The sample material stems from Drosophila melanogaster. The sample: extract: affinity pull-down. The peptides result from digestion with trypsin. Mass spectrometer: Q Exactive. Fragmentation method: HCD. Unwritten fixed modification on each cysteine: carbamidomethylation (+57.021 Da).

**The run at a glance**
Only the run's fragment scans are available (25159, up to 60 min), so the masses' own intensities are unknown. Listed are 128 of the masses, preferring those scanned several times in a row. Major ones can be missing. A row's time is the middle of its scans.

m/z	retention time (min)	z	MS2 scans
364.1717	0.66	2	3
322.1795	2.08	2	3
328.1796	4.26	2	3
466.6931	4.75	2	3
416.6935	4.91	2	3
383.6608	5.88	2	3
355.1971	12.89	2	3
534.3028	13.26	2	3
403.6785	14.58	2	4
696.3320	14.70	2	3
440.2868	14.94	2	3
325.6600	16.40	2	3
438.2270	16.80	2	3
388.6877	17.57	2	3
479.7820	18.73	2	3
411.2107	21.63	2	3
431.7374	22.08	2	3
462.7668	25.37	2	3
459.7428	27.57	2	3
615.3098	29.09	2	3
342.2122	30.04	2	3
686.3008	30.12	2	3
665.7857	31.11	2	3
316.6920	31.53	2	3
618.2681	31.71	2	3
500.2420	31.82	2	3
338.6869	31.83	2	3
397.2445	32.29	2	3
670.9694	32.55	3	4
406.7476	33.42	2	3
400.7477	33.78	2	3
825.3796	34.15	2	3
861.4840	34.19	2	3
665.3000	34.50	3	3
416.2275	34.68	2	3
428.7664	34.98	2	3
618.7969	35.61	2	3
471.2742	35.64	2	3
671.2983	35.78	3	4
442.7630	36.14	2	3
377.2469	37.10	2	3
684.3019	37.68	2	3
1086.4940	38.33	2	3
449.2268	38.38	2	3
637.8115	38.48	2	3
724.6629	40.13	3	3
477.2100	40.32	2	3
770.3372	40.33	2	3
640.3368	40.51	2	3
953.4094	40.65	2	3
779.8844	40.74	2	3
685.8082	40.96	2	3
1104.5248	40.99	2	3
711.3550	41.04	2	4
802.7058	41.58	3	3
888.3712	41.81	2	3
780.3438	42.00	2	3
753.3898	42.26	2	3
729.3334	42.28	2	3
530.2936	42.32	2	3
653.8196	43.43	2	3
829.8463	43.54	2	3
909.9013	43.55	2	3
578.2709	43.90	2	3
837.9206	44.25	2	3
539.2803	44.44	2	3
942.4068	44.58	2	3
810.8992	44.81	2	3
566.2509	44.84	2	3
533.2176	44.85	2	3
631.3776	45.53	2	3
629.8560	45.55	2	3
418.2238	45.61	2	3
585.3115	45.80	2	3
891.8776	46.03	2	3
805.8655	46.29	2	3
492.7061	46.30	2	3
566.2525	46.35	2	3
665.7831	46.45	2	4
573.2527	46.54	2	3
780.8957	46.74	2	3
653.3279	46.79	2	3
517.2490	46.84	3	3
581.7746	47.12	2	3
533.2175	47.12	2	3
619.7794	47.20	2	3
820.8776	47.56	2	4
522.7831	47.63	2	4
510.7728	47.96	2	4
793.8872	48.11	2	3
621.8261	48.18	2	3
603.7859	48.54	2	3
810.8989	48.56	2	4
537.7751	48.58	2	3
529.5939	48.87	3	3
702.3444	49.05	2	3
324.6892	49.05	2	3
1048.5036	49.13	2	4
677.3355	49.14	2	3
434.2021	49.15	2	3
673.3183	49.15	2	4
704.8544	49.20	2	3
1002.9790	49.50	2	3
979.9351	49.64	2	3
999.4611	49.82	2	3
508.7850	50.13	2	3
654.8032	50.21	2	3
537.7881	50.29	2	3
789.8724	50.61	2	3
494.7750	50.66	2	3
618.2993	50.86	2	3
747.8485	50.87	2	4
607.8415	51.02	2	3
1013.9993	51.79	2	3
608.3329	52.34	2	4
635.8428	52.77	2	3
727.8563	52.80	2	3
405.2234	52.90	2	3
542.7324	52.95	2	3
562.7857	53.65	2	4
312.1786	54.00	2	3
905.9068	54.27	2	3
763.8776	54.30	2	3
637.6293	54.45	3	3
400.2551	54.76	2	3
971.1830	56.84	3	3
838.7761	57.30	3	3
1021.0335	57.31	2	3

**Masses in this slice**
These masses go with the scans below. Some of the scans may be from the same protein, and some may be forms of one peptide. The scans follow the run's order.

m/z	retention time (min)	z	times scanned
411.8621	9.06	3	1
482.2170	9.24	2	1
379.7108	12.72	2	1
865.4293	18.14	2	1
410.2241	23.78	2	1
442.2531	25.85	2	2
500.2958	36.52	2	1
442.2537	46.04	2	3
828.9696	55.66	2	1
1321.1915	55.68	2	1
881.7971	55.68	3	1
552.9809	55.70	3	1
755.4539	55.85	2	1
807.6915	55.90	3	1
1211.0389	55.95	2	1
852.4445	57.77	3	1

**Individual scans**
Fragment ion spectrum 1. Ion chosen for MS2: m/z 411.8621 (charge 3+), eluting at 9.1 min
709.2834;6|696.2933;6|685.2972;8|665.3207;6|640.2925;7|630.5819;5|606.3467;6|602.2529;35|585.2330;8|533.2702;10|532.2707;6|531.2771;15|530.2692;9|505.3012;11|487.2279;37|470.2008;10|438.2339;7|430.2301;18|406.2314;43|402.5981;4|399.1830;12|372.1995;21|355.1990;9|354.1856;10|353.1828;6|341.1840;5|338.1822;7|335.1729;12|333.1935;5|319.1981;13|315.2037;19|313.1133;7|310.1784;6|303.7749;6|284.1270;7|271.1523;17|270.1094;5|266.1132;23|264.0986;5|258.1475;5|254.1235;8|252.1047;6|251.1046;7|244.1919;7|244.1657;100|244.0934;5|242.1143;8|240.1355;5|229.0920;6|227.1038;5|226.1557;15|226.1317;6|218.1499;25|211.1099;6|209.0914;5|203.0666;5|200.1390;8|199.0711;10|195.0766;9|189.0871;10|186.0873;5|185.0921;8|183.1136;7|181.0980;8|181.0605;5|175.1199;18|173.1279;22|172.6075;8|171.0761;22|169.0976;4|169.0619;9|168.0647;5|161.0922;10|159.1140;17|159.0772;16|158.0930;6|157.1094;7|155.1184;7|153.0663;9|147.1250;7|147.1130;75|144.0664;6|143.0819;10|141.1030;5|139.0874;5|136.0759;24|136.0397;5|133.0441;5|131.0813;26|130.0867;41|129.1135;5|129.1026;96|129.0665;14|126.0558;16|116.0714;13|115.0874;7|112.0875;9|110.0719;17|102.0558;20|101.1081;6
Ranking:
- RNTDDTTGEPK | 99%
Ion assignments: 147.11 [y1], 244.17 [y2], 430.23 [y4], 531.28 [y5], 271.15 [b2], 372.20 [b3], 487.23 [b4], 602.25 [b5], 129.10 [y1-H2O], 130.09 [y1-NH3], 226.16 [y2-H2O], 355.20 [y3-H2O], 254.12 [b2-NH3], 354.19 [b3-H2O], 470.20 [b4-NH3], 585.23 [b5-NH3], 685.30 [b6-H2O], 129.11 [a1], 266.11 [int GEP-H2O], 284.13 [int GEP], 101.11 [imm K], 102.06 [imm E], 112.09 [imm R-NH3]

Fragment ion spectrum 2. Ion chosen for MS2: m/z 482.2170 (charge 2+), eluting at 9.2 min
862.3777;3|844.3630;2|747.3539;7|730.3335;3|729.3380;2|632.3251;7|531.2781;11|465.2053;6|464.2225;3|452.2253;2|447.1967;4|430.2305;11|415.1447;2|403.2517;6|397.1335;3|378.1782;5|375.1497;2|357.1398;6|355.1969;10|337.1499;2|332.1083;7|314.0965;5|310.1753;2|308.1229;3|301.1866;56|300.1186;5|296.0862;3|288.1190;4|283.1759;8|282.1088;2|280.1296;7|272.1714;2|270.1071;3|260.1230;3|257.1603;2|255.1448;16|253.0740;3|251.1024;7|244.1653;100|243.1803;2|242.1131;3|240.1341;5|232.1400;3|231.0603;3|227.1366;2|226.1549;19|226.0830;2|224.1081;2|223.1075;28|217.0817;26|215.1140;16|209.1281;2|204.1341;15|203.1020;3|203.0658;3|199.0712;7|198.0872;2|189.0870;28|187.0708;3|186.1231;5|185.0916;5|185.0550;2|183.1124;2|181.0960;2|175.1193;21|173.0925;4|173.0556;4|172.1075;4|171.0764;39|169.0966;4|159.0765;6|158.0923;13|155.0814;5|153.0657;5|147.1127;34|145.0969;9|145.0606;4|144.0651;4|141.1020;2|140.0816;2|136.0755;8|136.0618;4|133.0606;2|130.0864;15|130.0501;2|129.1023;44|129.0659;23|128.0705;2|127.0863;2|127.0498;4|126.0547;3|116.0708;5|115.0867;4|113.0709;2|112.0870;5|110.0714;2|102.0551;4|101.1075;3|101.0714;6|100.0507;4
Against scan 1, the neutral mass is about 270.15 Da lighter. Shared peaks include that scan's y1, y2, y4 and y5. Moved by the same mass: scan 1's b4 to 217.08 (b2 here), b5 to 332.11 (b3 here).
Ranking:
- TDDTTGEPK | 99%
Ion assignments: 147.11 [y1], 244.17 [y2], 430.23 [y4], 531.28 [y5], 632.33 [y6], 747.35 [y7], 862.38 [y8], 217.08 [b2], 332.11 [b3], 129.10 [y1-H2O], 130.09 [y1-NH3], 226.15 [y2-H2O], 227.14 [y2-NH3], 355.20 [y3-H2O], 729.34 [y7-H2O], 844.36 [y8-H2O], 199.07 [b2-H2O], 314.10 [b3-H2O], 415.14 [b4-H2O], 189.09 [a2], 242.11 [int TTG-H2O], 260.12 [int TTG], 270.11 [int TGE-H2O], 288.12 [int TGE], 375.15 [int DTTG], 101.11 [imm K], 102.06 [imm E]

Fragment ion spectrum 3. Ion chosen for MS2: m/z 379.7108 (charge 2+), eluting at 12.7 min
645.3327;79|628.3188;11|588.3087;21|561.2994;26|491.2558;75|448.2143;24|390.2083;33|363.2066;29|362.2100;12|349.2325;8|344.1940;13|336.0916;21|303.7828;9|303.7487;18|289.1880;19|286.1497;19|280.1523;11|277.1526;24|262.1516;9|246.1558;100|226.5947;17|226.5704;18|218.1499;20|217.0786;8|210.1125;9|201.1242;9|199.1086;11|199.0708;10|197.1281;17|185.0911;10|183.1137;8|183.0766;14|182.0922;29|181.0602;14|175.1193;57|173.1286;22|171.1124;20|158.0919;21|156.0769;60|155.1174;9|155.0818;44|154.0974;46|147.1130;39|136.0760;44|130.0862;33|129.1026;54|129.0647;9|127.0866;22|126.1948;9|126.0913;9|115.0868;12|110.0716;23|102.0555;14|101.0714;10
Ranking:
- IGPTSQR | 90%
Ion assignments: 175.12 [y1], 390.21 [y3], 491.26 [y4], 588.31 [y5], 645.33 [y6], 171.11 [b2], 158.09 [y1-NH3], 286.15 [y2-NH3], 101.07 [imm Q]

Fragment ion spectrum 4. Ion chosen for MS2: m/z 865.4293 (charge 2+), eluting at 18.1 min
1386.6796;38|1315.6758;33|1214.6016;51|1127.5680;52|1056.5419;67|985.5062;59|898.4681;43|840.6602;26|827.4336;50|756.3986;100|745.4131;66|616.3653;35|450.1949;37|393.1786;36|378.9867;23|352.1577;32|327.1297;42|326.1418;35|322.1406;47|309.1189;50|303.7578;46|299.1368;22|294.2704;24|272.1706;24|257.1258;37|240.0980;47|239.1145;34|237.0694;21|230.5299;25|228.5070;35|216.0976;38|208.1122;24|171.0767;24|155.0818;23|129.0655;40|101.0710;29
Ranking:
- QQSATSAASAAPAGATSPR | 99%
Ion assignments: 272.17 [y2], 756.40 [y8], 827.43 [y9], 898.47 [y10], 985.51 [y11], 1056.54 [y12], 1127.57 [y13], 1214.60 [y14], 1315.68 [y15], 1386.68 [y16], 257.13 [b2], 239.11 [b2-H2O], 240.10 [b2-NH3], 326.14 [b3-H2O], 327.13 [b3-NH3], 101.07 [a1], 129.07 [int AG], 216.10 [int QS]

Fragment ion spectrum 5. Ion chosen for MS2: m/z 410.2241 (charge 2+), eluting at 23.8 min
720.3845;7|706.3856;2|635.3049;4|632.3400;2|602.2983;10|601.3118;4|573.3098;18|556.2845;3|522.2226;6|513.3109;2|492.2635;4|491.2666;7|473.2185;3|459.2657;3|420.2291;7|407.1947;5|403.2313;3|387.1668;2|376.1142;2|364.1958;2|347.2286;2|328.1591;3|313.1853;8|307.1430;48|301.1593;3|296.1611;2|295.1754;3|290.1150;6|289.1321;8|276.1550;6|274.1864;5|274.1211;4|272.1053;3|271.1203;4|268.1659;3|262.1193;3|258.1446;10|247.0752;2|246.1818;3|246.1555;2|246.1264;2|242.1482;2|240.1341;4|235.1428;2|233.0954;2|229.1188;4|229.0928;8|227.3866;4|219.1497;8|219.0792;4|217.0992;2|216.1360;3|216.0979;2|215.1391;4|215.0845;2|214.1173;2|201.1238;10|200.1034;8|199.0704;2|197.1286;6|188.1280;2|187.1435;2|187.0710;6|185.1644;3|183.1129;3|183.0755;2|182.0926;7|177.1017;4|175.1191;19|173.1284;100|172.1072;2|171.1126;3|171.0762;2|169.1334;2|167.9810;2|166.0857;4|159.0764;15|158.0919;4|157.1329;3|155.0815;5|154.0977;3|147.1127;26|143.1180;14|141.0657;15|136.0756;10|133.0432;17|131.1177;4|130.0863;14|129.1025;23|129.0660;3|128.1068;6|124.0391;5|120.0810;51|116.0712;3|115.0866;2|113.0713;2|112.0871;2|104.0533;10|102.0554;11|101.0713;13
Ranking:
- SLQAICK | 98%
Ion assignments: 147.11 [y1], 307.14 [y2], 420.23 [y3], 491.27 [y4], 201.12 [b2], 513.31 [b5], 129.10 [y1-H2O], 130.09 [y1-NH3], 289.13 [y2-H2O], 290.12 [y2-NH3], 602.30 [y5-NH3], 183.11 [b2-H2O], 173.13 [a2], 313.19 [int LQA], 473.22 [int QAIC], 101.07 [imm Q], 133.04 [imm C(cam)]

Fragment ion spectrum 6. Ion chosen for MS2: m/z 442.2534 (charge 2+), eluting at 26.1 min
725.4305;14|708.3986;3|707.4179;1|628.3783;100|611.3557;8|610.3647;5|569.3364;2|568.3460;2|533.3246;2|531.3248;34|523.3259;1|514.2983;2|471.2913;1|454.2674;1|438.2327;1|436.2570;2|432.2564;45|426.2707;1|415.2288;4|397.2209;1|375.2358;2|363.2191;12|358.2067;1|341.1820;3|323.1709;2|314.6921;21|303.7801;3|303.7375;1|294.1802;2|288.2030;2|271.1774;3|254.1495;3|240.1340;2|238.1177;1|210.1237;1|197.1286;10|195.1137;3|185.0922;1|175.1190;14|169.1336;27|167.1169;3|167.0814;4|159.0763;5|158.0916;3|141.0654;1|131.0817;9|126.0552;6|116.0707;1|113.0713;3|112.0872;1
Ranking:
- ASPPVGSLR | 99%
Ion assignments: 175.12 [y1], 288.20 [y2], 375.24 [y3], 432.26 [y4], 531.32 [y5], 628.38 [y6], 314.69 [y6 2+], 725.43 [y7], 363.22 [y7 2+], 159.08 [b2], 158.09 [y1-NH3], 271.18 [y2-NH3], 358.21 [y3-NH3], 415.23 [y4-NH3], 514.30 [y5-NH3], 610.36 [y6-H2O], 611.36 [y6-NH3], 707.42 [y7-H2O], 708.40 [y7-NH3], 141.07 [b2-H2O], 238.12 [b3-H2O], 131.08 [a2], 167.08 [int SP-H2O], 167.12 [int PP-CO], 169.13 [int PV-CO], 185.09 [int SP], 195.11 [int PP], 197.13 [int PV], 254.15 [int PVG], 294.18 [int PPV], 341.18 [int PVGS], 438.23 [int PPVGS], 454.27 [int PVGSL], 112.09 [imm R-NH3]

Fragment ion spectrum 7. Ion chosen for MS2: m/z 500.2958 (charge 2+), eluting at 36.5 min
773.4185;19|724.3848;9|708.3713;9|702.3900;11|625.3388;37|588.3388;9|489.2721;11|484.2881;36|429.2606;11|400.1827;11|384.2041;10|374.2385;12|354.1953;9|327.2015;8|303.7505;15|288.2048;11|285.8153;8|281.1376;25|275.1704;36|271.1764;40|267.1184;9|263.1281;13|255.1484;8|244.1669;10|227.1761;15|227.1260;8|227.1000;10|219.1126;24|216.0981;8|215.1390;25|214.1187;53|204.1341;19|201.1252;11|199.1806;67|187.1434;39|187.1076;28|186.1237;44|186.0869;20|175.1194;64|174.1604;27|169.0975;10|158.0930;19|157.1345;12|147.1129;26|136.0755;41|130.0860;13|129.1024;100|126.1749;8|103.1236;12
Ranking:
- LLANVDVAGK | 99%
Ion assignments: 147.11 [y1], 204.13 [y2], 275.17 [y3], 374.24 [y4], 489.27 [y5], 588.34 [y6], 702.39 [y7], 773.42 [y8], 227.18 [b2], 129.10 [y1-H2O], 130.09 [y1-NH3], 186.12 [y2-H2O], 187.11 [y2-NH3], 199.18 [a2], 400.18 [int ANVD]

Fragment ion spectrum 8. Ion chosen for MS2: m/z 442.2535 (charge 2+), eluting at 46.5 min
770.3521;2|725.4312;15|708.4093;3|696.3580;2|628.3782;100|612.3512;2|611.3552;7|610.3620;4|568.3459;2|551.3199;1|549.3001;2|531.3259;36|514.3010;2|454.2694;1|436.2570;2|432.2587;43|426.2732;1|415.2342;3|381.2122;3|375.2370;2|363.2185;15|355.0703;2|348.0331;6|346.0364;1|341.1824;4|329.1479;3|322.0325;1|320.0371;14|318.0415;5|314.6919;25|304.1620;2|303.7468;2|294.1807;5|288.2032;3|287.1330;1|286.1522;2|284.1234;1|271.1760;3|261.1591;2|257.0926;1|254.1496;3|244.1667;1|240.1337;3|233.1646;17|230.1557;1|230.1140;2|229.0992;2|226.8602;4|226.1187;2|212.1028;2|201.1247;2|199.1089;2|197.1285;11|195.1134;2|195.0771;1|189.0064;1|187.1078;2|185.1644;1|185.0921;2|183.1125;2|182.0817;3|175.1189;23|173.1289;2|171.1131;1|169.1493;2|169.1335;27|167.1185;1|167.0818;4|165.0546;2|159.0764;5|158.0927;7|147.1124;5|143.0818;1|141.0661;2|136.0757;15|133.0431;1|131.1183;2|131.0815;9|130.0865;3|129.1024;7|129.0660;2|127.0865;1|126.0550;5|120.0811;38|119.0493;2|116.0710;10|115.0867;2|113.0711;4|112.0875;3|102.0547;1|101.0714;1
The same precursor as scan 6, but 20 min later. Recurring here: that scan's y2, y3, y4, y5, y6, y6 2+, y7 and y7 2+.
Ranking:
- ASPPVGSLR | 99%
Ion assignments: 175.12 [y1], 288.20 [y2], 375.24 [y3], 432.26 [y4], 531.33 [y5], 628.38 [y6], 314.69 [y6 2+], 725.43 [y7], 363.22 [y7 2+], 159.08 [b2], 158.09 [y1-NH3], 271.18 [y2-NH3], 415.23 [y4-NH3], 514.30 [y5-NH3], 610.36 [y6-H2O], 611.36 [y6-NH3], 708.41 [y7-NH3], 141.07 [b2-H2O], 131.08 [a2], 167.08 [int SP-H2O], 167.12 [int PP-CO], 169.13 [int PV-CO], 173.13 [int SL-CO], 183.11 [int SL-H2O], 185.09 [int SP], 195.11 [int PP], 197.13 [int PV], 201.12 [int SL], 254.15 [int PVG], 294.18 [int PPV], 341.18 [int PVGS], 381.21 [int SPPV], 454.27 [int PVGSL], 551.32 [int PPVGSL], 112.09 [imm R-NH3]

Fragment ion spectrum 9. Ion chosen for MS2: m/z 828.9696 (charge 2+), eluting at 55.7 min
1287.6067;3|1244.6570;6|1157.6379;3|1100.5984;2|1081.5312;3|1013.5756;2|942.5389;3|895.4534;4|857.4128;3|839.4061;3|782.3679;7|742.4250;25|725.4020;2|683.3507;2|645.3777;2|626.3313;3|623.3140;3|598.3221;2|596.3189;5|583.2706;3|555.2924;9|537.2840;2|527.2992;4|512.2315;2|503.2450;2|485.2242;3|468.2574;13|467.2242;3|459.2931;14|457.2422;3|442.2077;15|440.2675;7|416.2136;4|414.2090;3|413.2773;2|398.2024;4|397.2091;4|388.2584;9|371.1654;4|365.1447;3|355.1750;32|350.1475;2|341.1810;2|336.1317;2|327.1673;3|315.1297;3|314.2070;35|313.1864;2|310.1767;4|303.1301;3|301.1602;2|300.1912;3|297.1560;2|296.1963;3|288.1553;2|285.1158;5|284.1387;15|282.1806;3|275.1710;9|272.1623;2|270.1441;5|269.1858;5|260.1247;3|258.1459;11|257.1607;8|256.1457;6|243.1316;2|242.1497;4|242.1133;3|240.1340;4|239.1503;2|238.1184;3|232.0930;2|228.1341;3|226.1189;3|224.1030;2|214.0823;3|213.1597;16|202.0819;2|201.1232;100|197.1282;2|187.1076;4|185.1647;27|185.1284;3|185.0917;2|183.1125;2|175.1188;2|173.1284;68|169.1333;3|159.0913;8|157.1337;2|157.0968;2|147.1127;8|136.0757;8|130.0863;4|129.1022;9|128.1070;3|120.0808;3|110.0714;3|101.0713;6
Ranking:
- TVLVSGSALSPWAIQK | 99%
Ion assignments: 147.11 [y1], 275.17 [y2], 388.26 [y3], 459.29 [y4], 645.38 [y5], 742.43 [y6], 942.54 [y8], 1013.58 [y9], 1100.60 [y10], 1157.64 [y11], 1244.66 [y12], 201.12 [b2], 314.21 [b3], 413.28 [b4], 129.10 [y1-H2O], 130.09 [y1-NH3], 257.16 [y2-H2O], 258.15 [y2-NH3], 725.40 [y6-NH3], 183.11 [b2-H2O], 296.20 [b3-H2O], 173.13 [a2], 157.10 [int SP-CO], 157.13 [int AL-CO], 185.09 [int SP], 185.13 [int AL], 185.16 [int VL-CO], 187.11 [int VS], 213.16 [int VL], 214.08 [int SGS-H2O], 232.09 [int SGS], 242.15 [int IQ], 256.15 [int PW-CO], 272.16 [int SAL], 282.18 [int LVS-H2O], 284.14 [int PW], 300.19 [int LVS], 303.13 [int SGSA], 313.19 [int AIQ], 355.18 [int PWA], 442.21 [int SPWA], 468.26 [int PWAI], 596.32 [int PWAIQ], 101.07 [imm Q], 159.09 [imm W]

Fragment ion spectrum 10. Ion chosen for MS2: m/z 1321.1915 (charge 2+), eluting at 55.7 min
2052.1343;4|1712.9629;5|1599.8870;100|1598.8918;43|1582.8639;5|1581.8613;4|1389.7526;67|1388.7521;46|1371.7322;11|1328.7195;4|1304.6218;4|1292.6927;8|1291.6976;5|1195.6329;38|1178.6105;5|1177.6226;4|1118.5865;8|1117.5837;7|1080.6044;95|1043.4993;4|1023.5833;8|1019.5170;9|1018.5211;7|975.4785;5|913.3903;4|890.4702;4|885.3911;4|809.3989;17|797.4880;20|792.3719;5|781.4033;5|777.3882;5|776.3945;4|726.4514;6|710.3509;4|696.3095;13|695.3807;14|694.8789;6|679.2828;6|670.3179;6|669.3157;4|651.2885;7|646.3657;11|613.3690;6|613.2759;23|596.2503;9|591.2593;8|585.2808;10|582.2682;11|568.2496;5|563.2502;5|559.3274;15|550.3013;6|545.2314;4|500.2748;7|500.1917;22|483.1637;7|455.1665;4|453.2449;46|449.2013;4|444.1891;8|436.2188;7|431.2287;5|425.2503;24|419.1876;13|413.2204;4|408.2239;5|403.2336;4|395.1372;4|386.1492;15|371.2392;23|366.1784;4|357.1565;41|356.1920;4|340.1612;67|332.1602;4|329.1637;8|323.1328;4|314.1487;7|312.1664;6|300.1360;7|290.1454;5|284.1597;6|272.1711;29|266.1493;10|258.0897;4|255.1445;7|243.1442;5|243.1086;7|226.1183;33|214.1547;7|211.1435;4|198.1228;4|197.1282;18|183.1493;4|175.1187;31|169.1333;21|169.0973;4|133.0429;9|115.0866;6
Ranking:
- FSPVCPQNIPIPPNGPEALLEVPR | 99%
Ion assignments: 175.12 [y1], 272.17 [y2], 371.24 [y3], 613.37 [y5], 726.45 [y6], 797.49 [y7], 1023.58 [y9], 1080.60 [y10], 1291.70 [y12], 1388.75 [y13], 694.88 [y13 2+], 1598.89 [y15], 332.16 [b3], 431.23 [b4], 591.26 [b5], 1043.50 [b9], 255.14 [y2-NH3], 1177.62 [y11-NH3], 1371.73 [y13-NH3], 1581.86 [y15-NH3], 1195.63 [y22-NH3 2+], 314.15 [b3-H2O], 413.22 [b4-H2O], 913.39 [b8-NH3], 403.23 [a4], 266.15 [int SPV-H2O], 284.16 [int SPV], 340.16 [int PQN], 356.19 [int QNI], 357.16 [int PVC], 366.18 [int PPNG], 386.15 [int CPQ], 444.19 [int SPVC], 453.24 [int PQNI], 500.19 [int CPQN], 550.30 [int PQNIP], 582.27 [int PVCPQ], 696.31 [int PVCPQN], 133.04 [imm C(cam)], 1389.75 [y13 M+1], 1582.86 [y15-NH3 M+1]

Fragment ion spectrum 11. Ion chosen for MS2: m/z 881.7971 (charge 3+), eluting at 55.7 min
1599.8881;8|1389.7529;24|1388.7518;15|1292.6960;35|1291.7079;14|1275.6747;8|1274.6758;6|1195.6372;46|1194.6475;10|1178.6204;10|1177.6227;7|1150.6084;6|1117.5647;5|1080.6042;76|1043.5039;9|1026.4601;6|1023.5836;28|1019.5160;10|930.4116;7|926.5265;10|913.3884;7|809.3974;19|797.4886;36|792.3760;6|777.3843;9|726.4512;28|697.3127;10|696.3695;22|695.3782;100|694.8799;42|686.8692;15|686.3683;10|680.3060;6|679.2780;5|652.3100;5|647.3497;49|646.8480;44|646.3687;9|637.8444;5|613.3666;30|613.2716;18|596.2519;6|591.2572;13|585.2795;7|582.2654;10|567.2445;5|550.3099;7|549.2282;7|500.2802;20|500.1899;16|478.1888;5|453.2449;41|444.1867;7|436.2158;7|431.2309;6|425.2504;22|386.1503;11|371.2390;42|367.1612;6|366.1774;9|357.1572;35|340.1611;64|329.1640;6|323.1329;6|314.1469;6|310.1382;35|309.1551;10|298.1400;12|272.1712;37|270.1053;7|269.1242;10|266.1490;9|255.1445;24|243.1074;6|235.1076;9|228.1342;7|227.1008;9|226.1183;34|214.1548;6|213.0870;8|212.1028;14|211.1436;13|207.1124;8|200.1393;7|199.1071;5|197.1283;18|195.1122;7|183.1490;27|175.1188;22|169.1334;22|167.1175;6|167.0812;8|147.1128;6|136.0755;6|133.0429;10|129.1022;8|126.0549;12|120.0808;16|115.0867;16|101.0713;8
Ranking:
- FSPVCPQNIPIPPN[Deamidated]GPEALLEVPR isolated at M+1 | 70%
- FSPVCPQNIPIPPNGPEALLEVPR isolated at M+2 | 20%
Ion assignments for the leading candidate: 175.12 [y1], 272.17 [y2], 371.24 [y3], 500.28 [y4], 613.37 [y5], 726.45 [y6], 797.49 [y7], 926.53 [y8], 1023.58 [y9], 1080.60 [y10], 1195.64 [y11], 1292.70 [y12], 646.85 [y12 2+], 1389.75 [y13], 695.38 [y13 2+], 1599.89 [y15], 235.11 [b2], 431.23 [b4], 591.26 [b5], 930.41 [b8], 1043.50 [b9], 255.14 [y2-NH3], 1177.62 [y11-H2O], 1178.62 [y11-NH3], 1274.68 [y12-H2O], 1275.67 [y12-NH3], 637.84 [y12-H2O 2+], 686.37 [y13-H2O 2+], 686.87 [y13-NH3 2+], 314.15 [b3-H2O], 913.39 [b8-NH3], 1026.46 [b9-NH3], 207.11 [a2], 167.12 [int PP-CO], 169.13 [int PV-CO], 183.15 [int IP-CO], 195.11 [int PP], 197.13 [int PV], 199.11 [int PE-CO], 200.14 [int NI-CO], 211.14 [int IP], 213.09 [int PN[Deamidated]], 226.12 [int PQ], 227.10 [int PE], 228.13 [int NI], 243.11 [int QN], 298.14 [int PEA], 310.14 [int PPN[Deamidated]], 340.16 [int PQN], 357.16 [int PVC], 367.16 [int PPN[Deamidated]G], 386.15 [int CPQ], 453.24 [int PQNI], 500.19 [int CPQN], 567.24 [int PN[Deamidated]GPEA], 101.07 [imm Q], 120.08 [imm F], 133.04 [imm C(cam)], 647.35 [y12 2+ M+1]

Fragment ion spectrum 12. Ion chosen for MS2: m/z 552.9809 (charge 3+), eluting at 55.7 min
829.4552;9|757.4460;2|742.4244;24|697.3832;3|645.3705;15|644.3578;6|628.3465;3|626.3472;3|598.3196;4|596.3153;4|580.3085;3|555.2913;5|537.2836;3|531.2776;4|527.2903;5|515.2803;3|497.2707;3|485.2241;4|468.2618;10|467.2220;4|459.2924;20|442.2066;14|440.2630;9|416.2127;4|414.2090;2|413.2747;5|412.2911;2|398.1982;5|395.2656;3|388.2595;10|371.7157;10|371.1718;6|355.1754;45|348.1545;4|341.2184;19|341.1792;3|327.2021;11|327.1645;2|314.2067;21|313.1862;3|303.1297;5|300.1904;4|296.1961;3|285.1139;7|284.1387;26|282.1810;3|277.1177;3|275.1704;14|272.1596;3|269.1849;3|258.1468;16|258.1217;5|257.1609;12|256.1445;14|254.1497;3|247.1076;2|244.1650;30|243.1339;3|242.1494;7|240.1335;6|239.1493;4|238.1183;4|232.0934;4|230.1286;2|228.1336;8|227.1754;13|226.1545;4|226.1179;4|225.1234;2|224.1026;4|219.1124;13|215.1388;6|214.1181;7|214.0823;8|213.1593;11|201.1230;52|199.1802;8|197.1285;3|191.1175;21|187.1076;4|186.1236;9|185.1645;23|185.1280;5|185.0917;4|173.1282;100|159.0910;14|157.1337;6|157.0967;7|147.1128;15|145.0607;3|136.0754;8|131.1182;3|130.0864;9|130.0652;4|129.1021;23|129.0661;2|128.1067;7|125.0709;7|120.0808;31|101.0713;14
Same neutral mass as scan 9, in a different charge state and at about the same time. Recurring here: that scan's b2, b3, b4, y1, y2, y4, y5 and y6.
Ranking:
- TVLVSGSALSPWAIQK | 99%
Ion assignments: 147.11 [y1], 275.17 [y2], 459.29 [y4], 645.37 [y5], 742.42 [y6], 371.72 [y6 2+], 829.46 [y7], 201.12 [b2], 314.21 [b3], 413.27 [b4], 644.36 [b7], 129.10 [y1-H2O], 130.09 [y1-NH3], 257.16 [y2-H2O], 258.15 [y2-NH3], 628.35 [y5-NH3], 296.20 [b3-H2O], 395.27 [b4-H2O], 626.35 [b7-H2O], 697.38 [b8-H2O], 173.13 [a2], 214.08 [int SGS-H2O], 232.09 [int SGS], 254.15 [int SAL-H2O], 272.16 [int SAL], 282.18 [int LVS-H2O], 300.19 [int LVS], 303.13 [int SGSA], 313.19 [int AIQ], 355.18 [int PWA], 371.17 [int SPW], 442.21 [int SPWA], 468.26 [int PWAI], 596.32 [int PWAIQ], 101.07 [imm Q], 159.09 [imm W]

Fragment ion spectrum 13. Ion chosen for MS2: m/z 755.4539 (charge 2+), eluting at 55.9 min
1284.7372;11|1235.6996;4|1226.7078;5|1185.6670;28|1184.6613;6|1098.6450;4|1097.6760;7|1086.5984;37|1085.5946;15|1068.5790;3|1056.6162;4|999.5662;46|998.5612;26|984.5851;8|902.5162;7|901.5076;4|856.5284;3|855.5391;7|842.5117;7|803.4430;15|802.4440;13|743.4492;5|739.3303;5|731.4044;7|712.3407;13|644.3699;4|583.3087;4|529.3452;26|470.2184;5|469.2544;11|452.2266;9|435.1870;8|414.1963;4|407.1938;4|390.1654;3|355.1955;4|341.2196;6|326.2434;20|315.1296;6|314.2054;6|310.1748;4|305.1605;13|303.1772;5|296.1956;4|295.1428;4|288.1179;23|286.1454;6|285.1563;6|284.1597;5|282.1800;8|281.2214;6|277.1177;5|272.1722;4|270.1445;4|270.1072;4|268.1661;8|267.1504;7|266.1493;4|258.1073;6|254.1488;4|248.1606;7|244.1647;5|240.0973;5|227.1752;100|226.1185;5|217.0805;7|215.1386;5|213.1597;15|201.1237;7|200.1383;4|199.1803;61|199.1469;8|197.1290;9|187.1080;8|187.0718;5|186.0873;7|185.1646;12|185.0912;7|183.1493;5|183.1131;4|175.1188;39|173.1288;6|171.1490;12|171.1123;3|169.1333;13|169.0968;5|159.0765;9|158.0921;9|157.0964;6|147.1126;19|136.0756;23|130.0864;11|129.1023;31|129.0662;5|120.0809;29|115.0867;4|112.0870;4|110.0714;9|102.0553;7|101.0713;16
Ranking:
- ILVVSPVASDLIQR | 99%
Ion assignments: 175.12 [y1], 303.18 [y2], 529.35 [y4], 644.37 [y5], 731.40 [y6], 802.44 [y7], 901.51 [y8], 998.56 [y9], 1085.59 [y10], 1184.66 [y11], 227.18 [b2], 326.24 [b3], 158.09 [y1-NH3], 199.18 [a2], 266.15 [int VSP-H2O], 268.17 [int PVA], 284.16 [int VSP], 355.20 [int SPVA], 583.31 [int PVASDL], 101.07 [imm Q], 112.09 [imm R-NH3]

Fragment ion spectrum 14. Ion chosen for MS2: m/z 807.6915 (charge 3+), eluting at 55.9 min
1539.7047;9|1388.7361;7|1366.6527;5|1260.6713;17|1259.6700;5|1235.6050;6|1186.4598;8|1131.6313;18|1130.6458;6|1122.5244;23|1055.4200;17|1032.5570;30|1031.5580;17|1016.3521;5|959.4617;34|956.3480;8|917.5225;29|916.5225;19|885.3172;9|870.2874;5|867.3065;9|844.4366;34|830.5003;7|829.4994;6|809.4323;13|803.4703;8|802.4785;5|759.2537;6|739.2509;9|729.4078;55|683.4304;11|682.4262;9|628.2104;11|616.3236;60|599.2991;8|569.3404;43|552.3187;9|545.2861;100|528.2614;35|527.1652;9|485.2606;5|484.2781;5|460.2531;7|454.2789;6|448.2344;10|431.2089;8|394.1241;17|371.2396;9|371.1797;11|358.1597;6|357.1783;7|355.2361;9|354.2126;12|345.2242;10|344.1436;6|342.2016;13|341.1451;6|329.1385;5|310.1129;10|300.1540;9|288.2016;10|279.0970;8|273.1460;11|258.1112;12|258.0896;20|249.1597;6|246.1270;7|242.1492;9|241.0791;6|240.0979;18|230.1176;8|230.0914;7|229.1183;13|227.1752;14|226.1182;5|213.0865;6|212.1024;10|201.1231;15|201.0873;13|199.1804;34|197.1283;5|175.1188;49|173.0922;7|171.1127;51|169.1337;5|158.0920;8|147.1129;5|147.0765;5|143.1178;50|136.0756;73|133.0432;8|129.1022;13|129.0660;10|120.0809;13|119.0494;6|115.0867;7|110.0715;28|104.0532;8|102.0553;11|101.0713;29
Ranking:
- VAEQTGCHGDMLYDDLAPCLR | 99%
Ion assignments: 175.12 [y1], 288.20 [y2], 448.23 [y3], 545.29 [y4], 273.15 [y4 2+], 616.32 [y5], 729.41 [y6], 844.44 [y7], 959.46 [y8], 1122.52 [y9], 1235.61 [y10], 1366.65 [y11], 171.11 [b2], 300.15 [b3], 1055.42 [b10], 1186.46 [b11], 158.09 [y1-NH3], 431.21 [y3-NH3], 528.26 [y4-NH3], 599.30 [y5-NH3], 143.12 [a2], 173.09 [int AE-CO], 201.09 [int AE], 201.12 [int DL-CO], 229.12 [int DL], 258.09 [int PC], 279.10 [int YD], 310.11 [int HGD], 344.14 [int DDL], 394.12 [int YDD], 101.07 [imm Q], 102.06 [imm E], 104.05 [imm M], 110.07 [imm H], 133.04 [imm C(cam)], 136.08 [imm Y]

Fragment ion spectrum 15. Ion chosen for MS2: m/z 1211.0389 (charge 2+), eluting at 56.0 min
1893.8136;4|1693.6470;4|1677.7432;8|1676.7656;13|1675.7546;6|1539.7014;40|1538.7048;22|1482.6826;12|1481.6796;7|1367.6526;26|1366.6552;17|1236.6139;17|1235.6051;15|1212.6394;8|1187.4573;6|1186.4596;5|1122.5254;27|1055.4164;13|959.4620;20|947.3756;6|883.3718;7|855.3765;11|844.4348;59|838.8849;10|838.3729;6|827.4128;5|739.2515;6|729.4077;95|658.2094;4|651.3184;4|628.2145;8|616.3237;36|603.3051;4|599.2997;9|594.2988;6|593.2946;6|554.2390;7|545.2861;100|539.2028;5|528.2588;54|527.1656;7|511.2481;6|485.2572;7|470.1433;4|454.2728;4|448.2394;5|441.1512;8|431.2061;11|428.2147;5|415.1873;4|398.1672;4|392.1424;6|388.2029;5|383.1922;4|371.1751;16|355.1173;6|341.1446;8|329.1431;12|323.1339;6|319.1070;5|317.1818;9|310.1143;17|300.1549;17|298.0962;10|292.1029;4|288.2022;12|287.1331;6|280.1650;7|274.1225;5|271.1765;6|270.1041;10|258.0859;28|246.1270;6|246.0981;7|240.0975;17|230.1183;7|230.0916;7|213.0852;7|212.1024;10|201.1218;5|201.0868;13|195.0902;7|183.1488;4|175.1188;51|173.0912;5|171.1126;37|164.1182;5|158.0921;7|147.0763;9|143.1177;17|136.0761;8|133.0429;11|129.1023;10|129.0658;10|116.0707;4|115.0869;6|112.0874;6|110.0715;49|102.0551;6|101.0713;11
Same neutral mass as scan 14, in a different charge state and at about the same time. Recurring here: scan 14's y4, y5, y6, y7, y8, y9, y10 and y11.
Ranking:
- VAEQTGCHGDMLYDDLAPCLR | 99%
Ion assignments: 175.12 [y1], 288.20 [y2], 545.29 [y4], 616.32 [y5], 729.41 [y6], 844.43 [y7], 959.46 [y8], 1122.53 [y9], 1235.61 [y10], 1366.66 [y11], 1481.68 [y12], 1538.70 [y13], 1675.75 [y14], 171.11 [b2], 300.15 [b3], 428.21 [b4], 883.37 [b8], 1055.42 [b10], 1186.46 [b11], 158.09 [y1-NH3], 271.18 [y2-NH3], 431.21 [y3-NH3], 528.26 [y4-NH3], 599.30 [y5-NH3], 827.41 [y7-NH3], 511.25 [b5-H2O], 143.12 [a2], 855.38 [a8], 173.09 [int AE-CO], 201.09 [int AE], 246.13 [int CL-CO], 270.10 [int CH-CO], 274.12 [int CL], 287.13 [int QTG], 298.10 [int CH], 310.11 [int HGD], 319.11 [int TGC], 329.14 [int AEQ], 355.12 [int GCH], 371.18 [int PCL], 441.15 [int HGDM], 470.14 [int CHGD], 101.07 [imm Q], 102.06 [imm E], 110.07 [imm H], 112.09 [imm R-NH3], 133.04 [imm C(cam)], 136.08 [imm Y], 1187.46 [b11 M+1], 1236.61 [y10 M+1], 1367.65 [y11 M+1], 1482.68 [y12 M+1], 1539.70 [y13 M+1]

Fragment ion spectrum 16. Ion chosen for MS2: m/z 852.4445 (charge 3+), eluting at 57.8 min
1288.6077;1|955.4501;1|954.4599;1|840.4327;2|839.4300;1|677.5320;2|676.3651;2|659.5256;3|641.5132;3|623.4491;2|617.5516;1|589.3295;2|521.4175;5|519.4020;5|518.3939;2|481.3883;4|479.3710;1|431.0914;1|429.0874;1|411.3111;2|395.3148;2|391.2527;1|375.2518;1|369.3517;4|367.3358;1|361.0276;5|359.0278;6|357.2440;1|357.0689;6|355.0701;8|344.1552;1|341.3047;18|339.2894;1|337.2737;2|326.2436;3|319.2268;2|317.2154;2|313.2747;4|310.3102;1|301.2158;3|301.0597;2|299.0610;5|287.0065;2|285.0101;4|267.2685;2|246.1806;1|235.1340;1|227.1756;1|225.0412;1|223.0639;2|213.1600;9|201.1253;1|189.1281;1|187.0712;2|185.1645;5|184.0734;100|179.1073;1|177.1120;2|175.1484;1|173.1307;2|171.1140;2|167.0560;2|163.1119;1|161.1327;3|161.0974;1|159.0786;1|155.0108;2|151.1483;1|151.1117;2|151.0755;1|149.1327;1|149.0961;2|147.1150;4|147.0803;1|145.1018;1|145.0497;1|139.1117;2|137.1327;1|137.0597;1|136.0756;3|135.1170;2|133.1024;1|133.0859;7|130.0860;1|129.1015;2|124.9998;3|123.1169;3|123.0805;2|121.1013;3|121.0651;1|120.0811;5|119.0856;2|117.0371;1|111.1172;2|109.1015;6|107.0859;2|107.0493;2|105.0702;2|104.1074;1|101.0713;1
Ranking: no reliable match

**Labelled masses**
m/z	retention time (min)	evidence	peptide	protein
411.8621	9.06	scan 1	RNTDDTTGEPK	Nlg2
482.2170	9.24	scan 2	TDDTTGEPK	Nlg2
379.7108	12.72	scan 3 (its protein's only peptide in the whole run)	IGPTSQR	RE43931p (Q9VM07) (rests on one peptide)
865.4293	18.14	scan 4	QQSATSAASAAPAGATSPR	Nlg2
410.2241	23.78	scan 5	SLQAICK	Gabat
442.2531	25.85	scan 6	ASPPVGSLR	Nlg2
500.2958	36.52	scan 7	LLANVDVAGK	Gabat
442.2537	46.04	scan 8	ASPPVGSLR	Nlg2
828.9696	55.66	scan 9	TVLVSGSALSPWAIQK	Nlg2
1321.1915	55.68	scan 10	FSPVCPQNIPIPPNGPEALLEVPR	Nlg2
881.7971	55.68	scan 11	FSPVCPQNIPIPPN[Deamidated]GPEALLEVPR isolated at M+1 (uncertain)	Nlg2
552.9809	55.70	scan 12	TVLVSGSALSPWAIQK	Nlg2
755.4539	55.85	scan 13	ILVVSPVASDLIQR	Nlg2
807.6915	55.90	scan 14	VAEQTGCHGDMLYDDLAPCLR	Nlg2
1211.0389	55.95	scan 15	VAEQTGCHGDMLYDDLAPCLR	Nlg2
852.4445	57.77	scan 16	unassigned	-

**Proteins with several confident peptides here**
- Scans 1, 2, 4, 6, 8, 9, 10, 11, 12, 13, 14 and 15: 8 peptides of Neuroligin (Nlg2, Q6NR70). These scans cover residues 121-139, 212-220, 239-262, 298-308, 408-437 and 446-466 of its 1248 residues.
- Scans 5 and 7: 2 peptides of (S)-3-amino-2-methylpropionate transaminase (Gabat, Q8MYV0). These scans cover residues 298-304 and 391-400 of its 486 residues.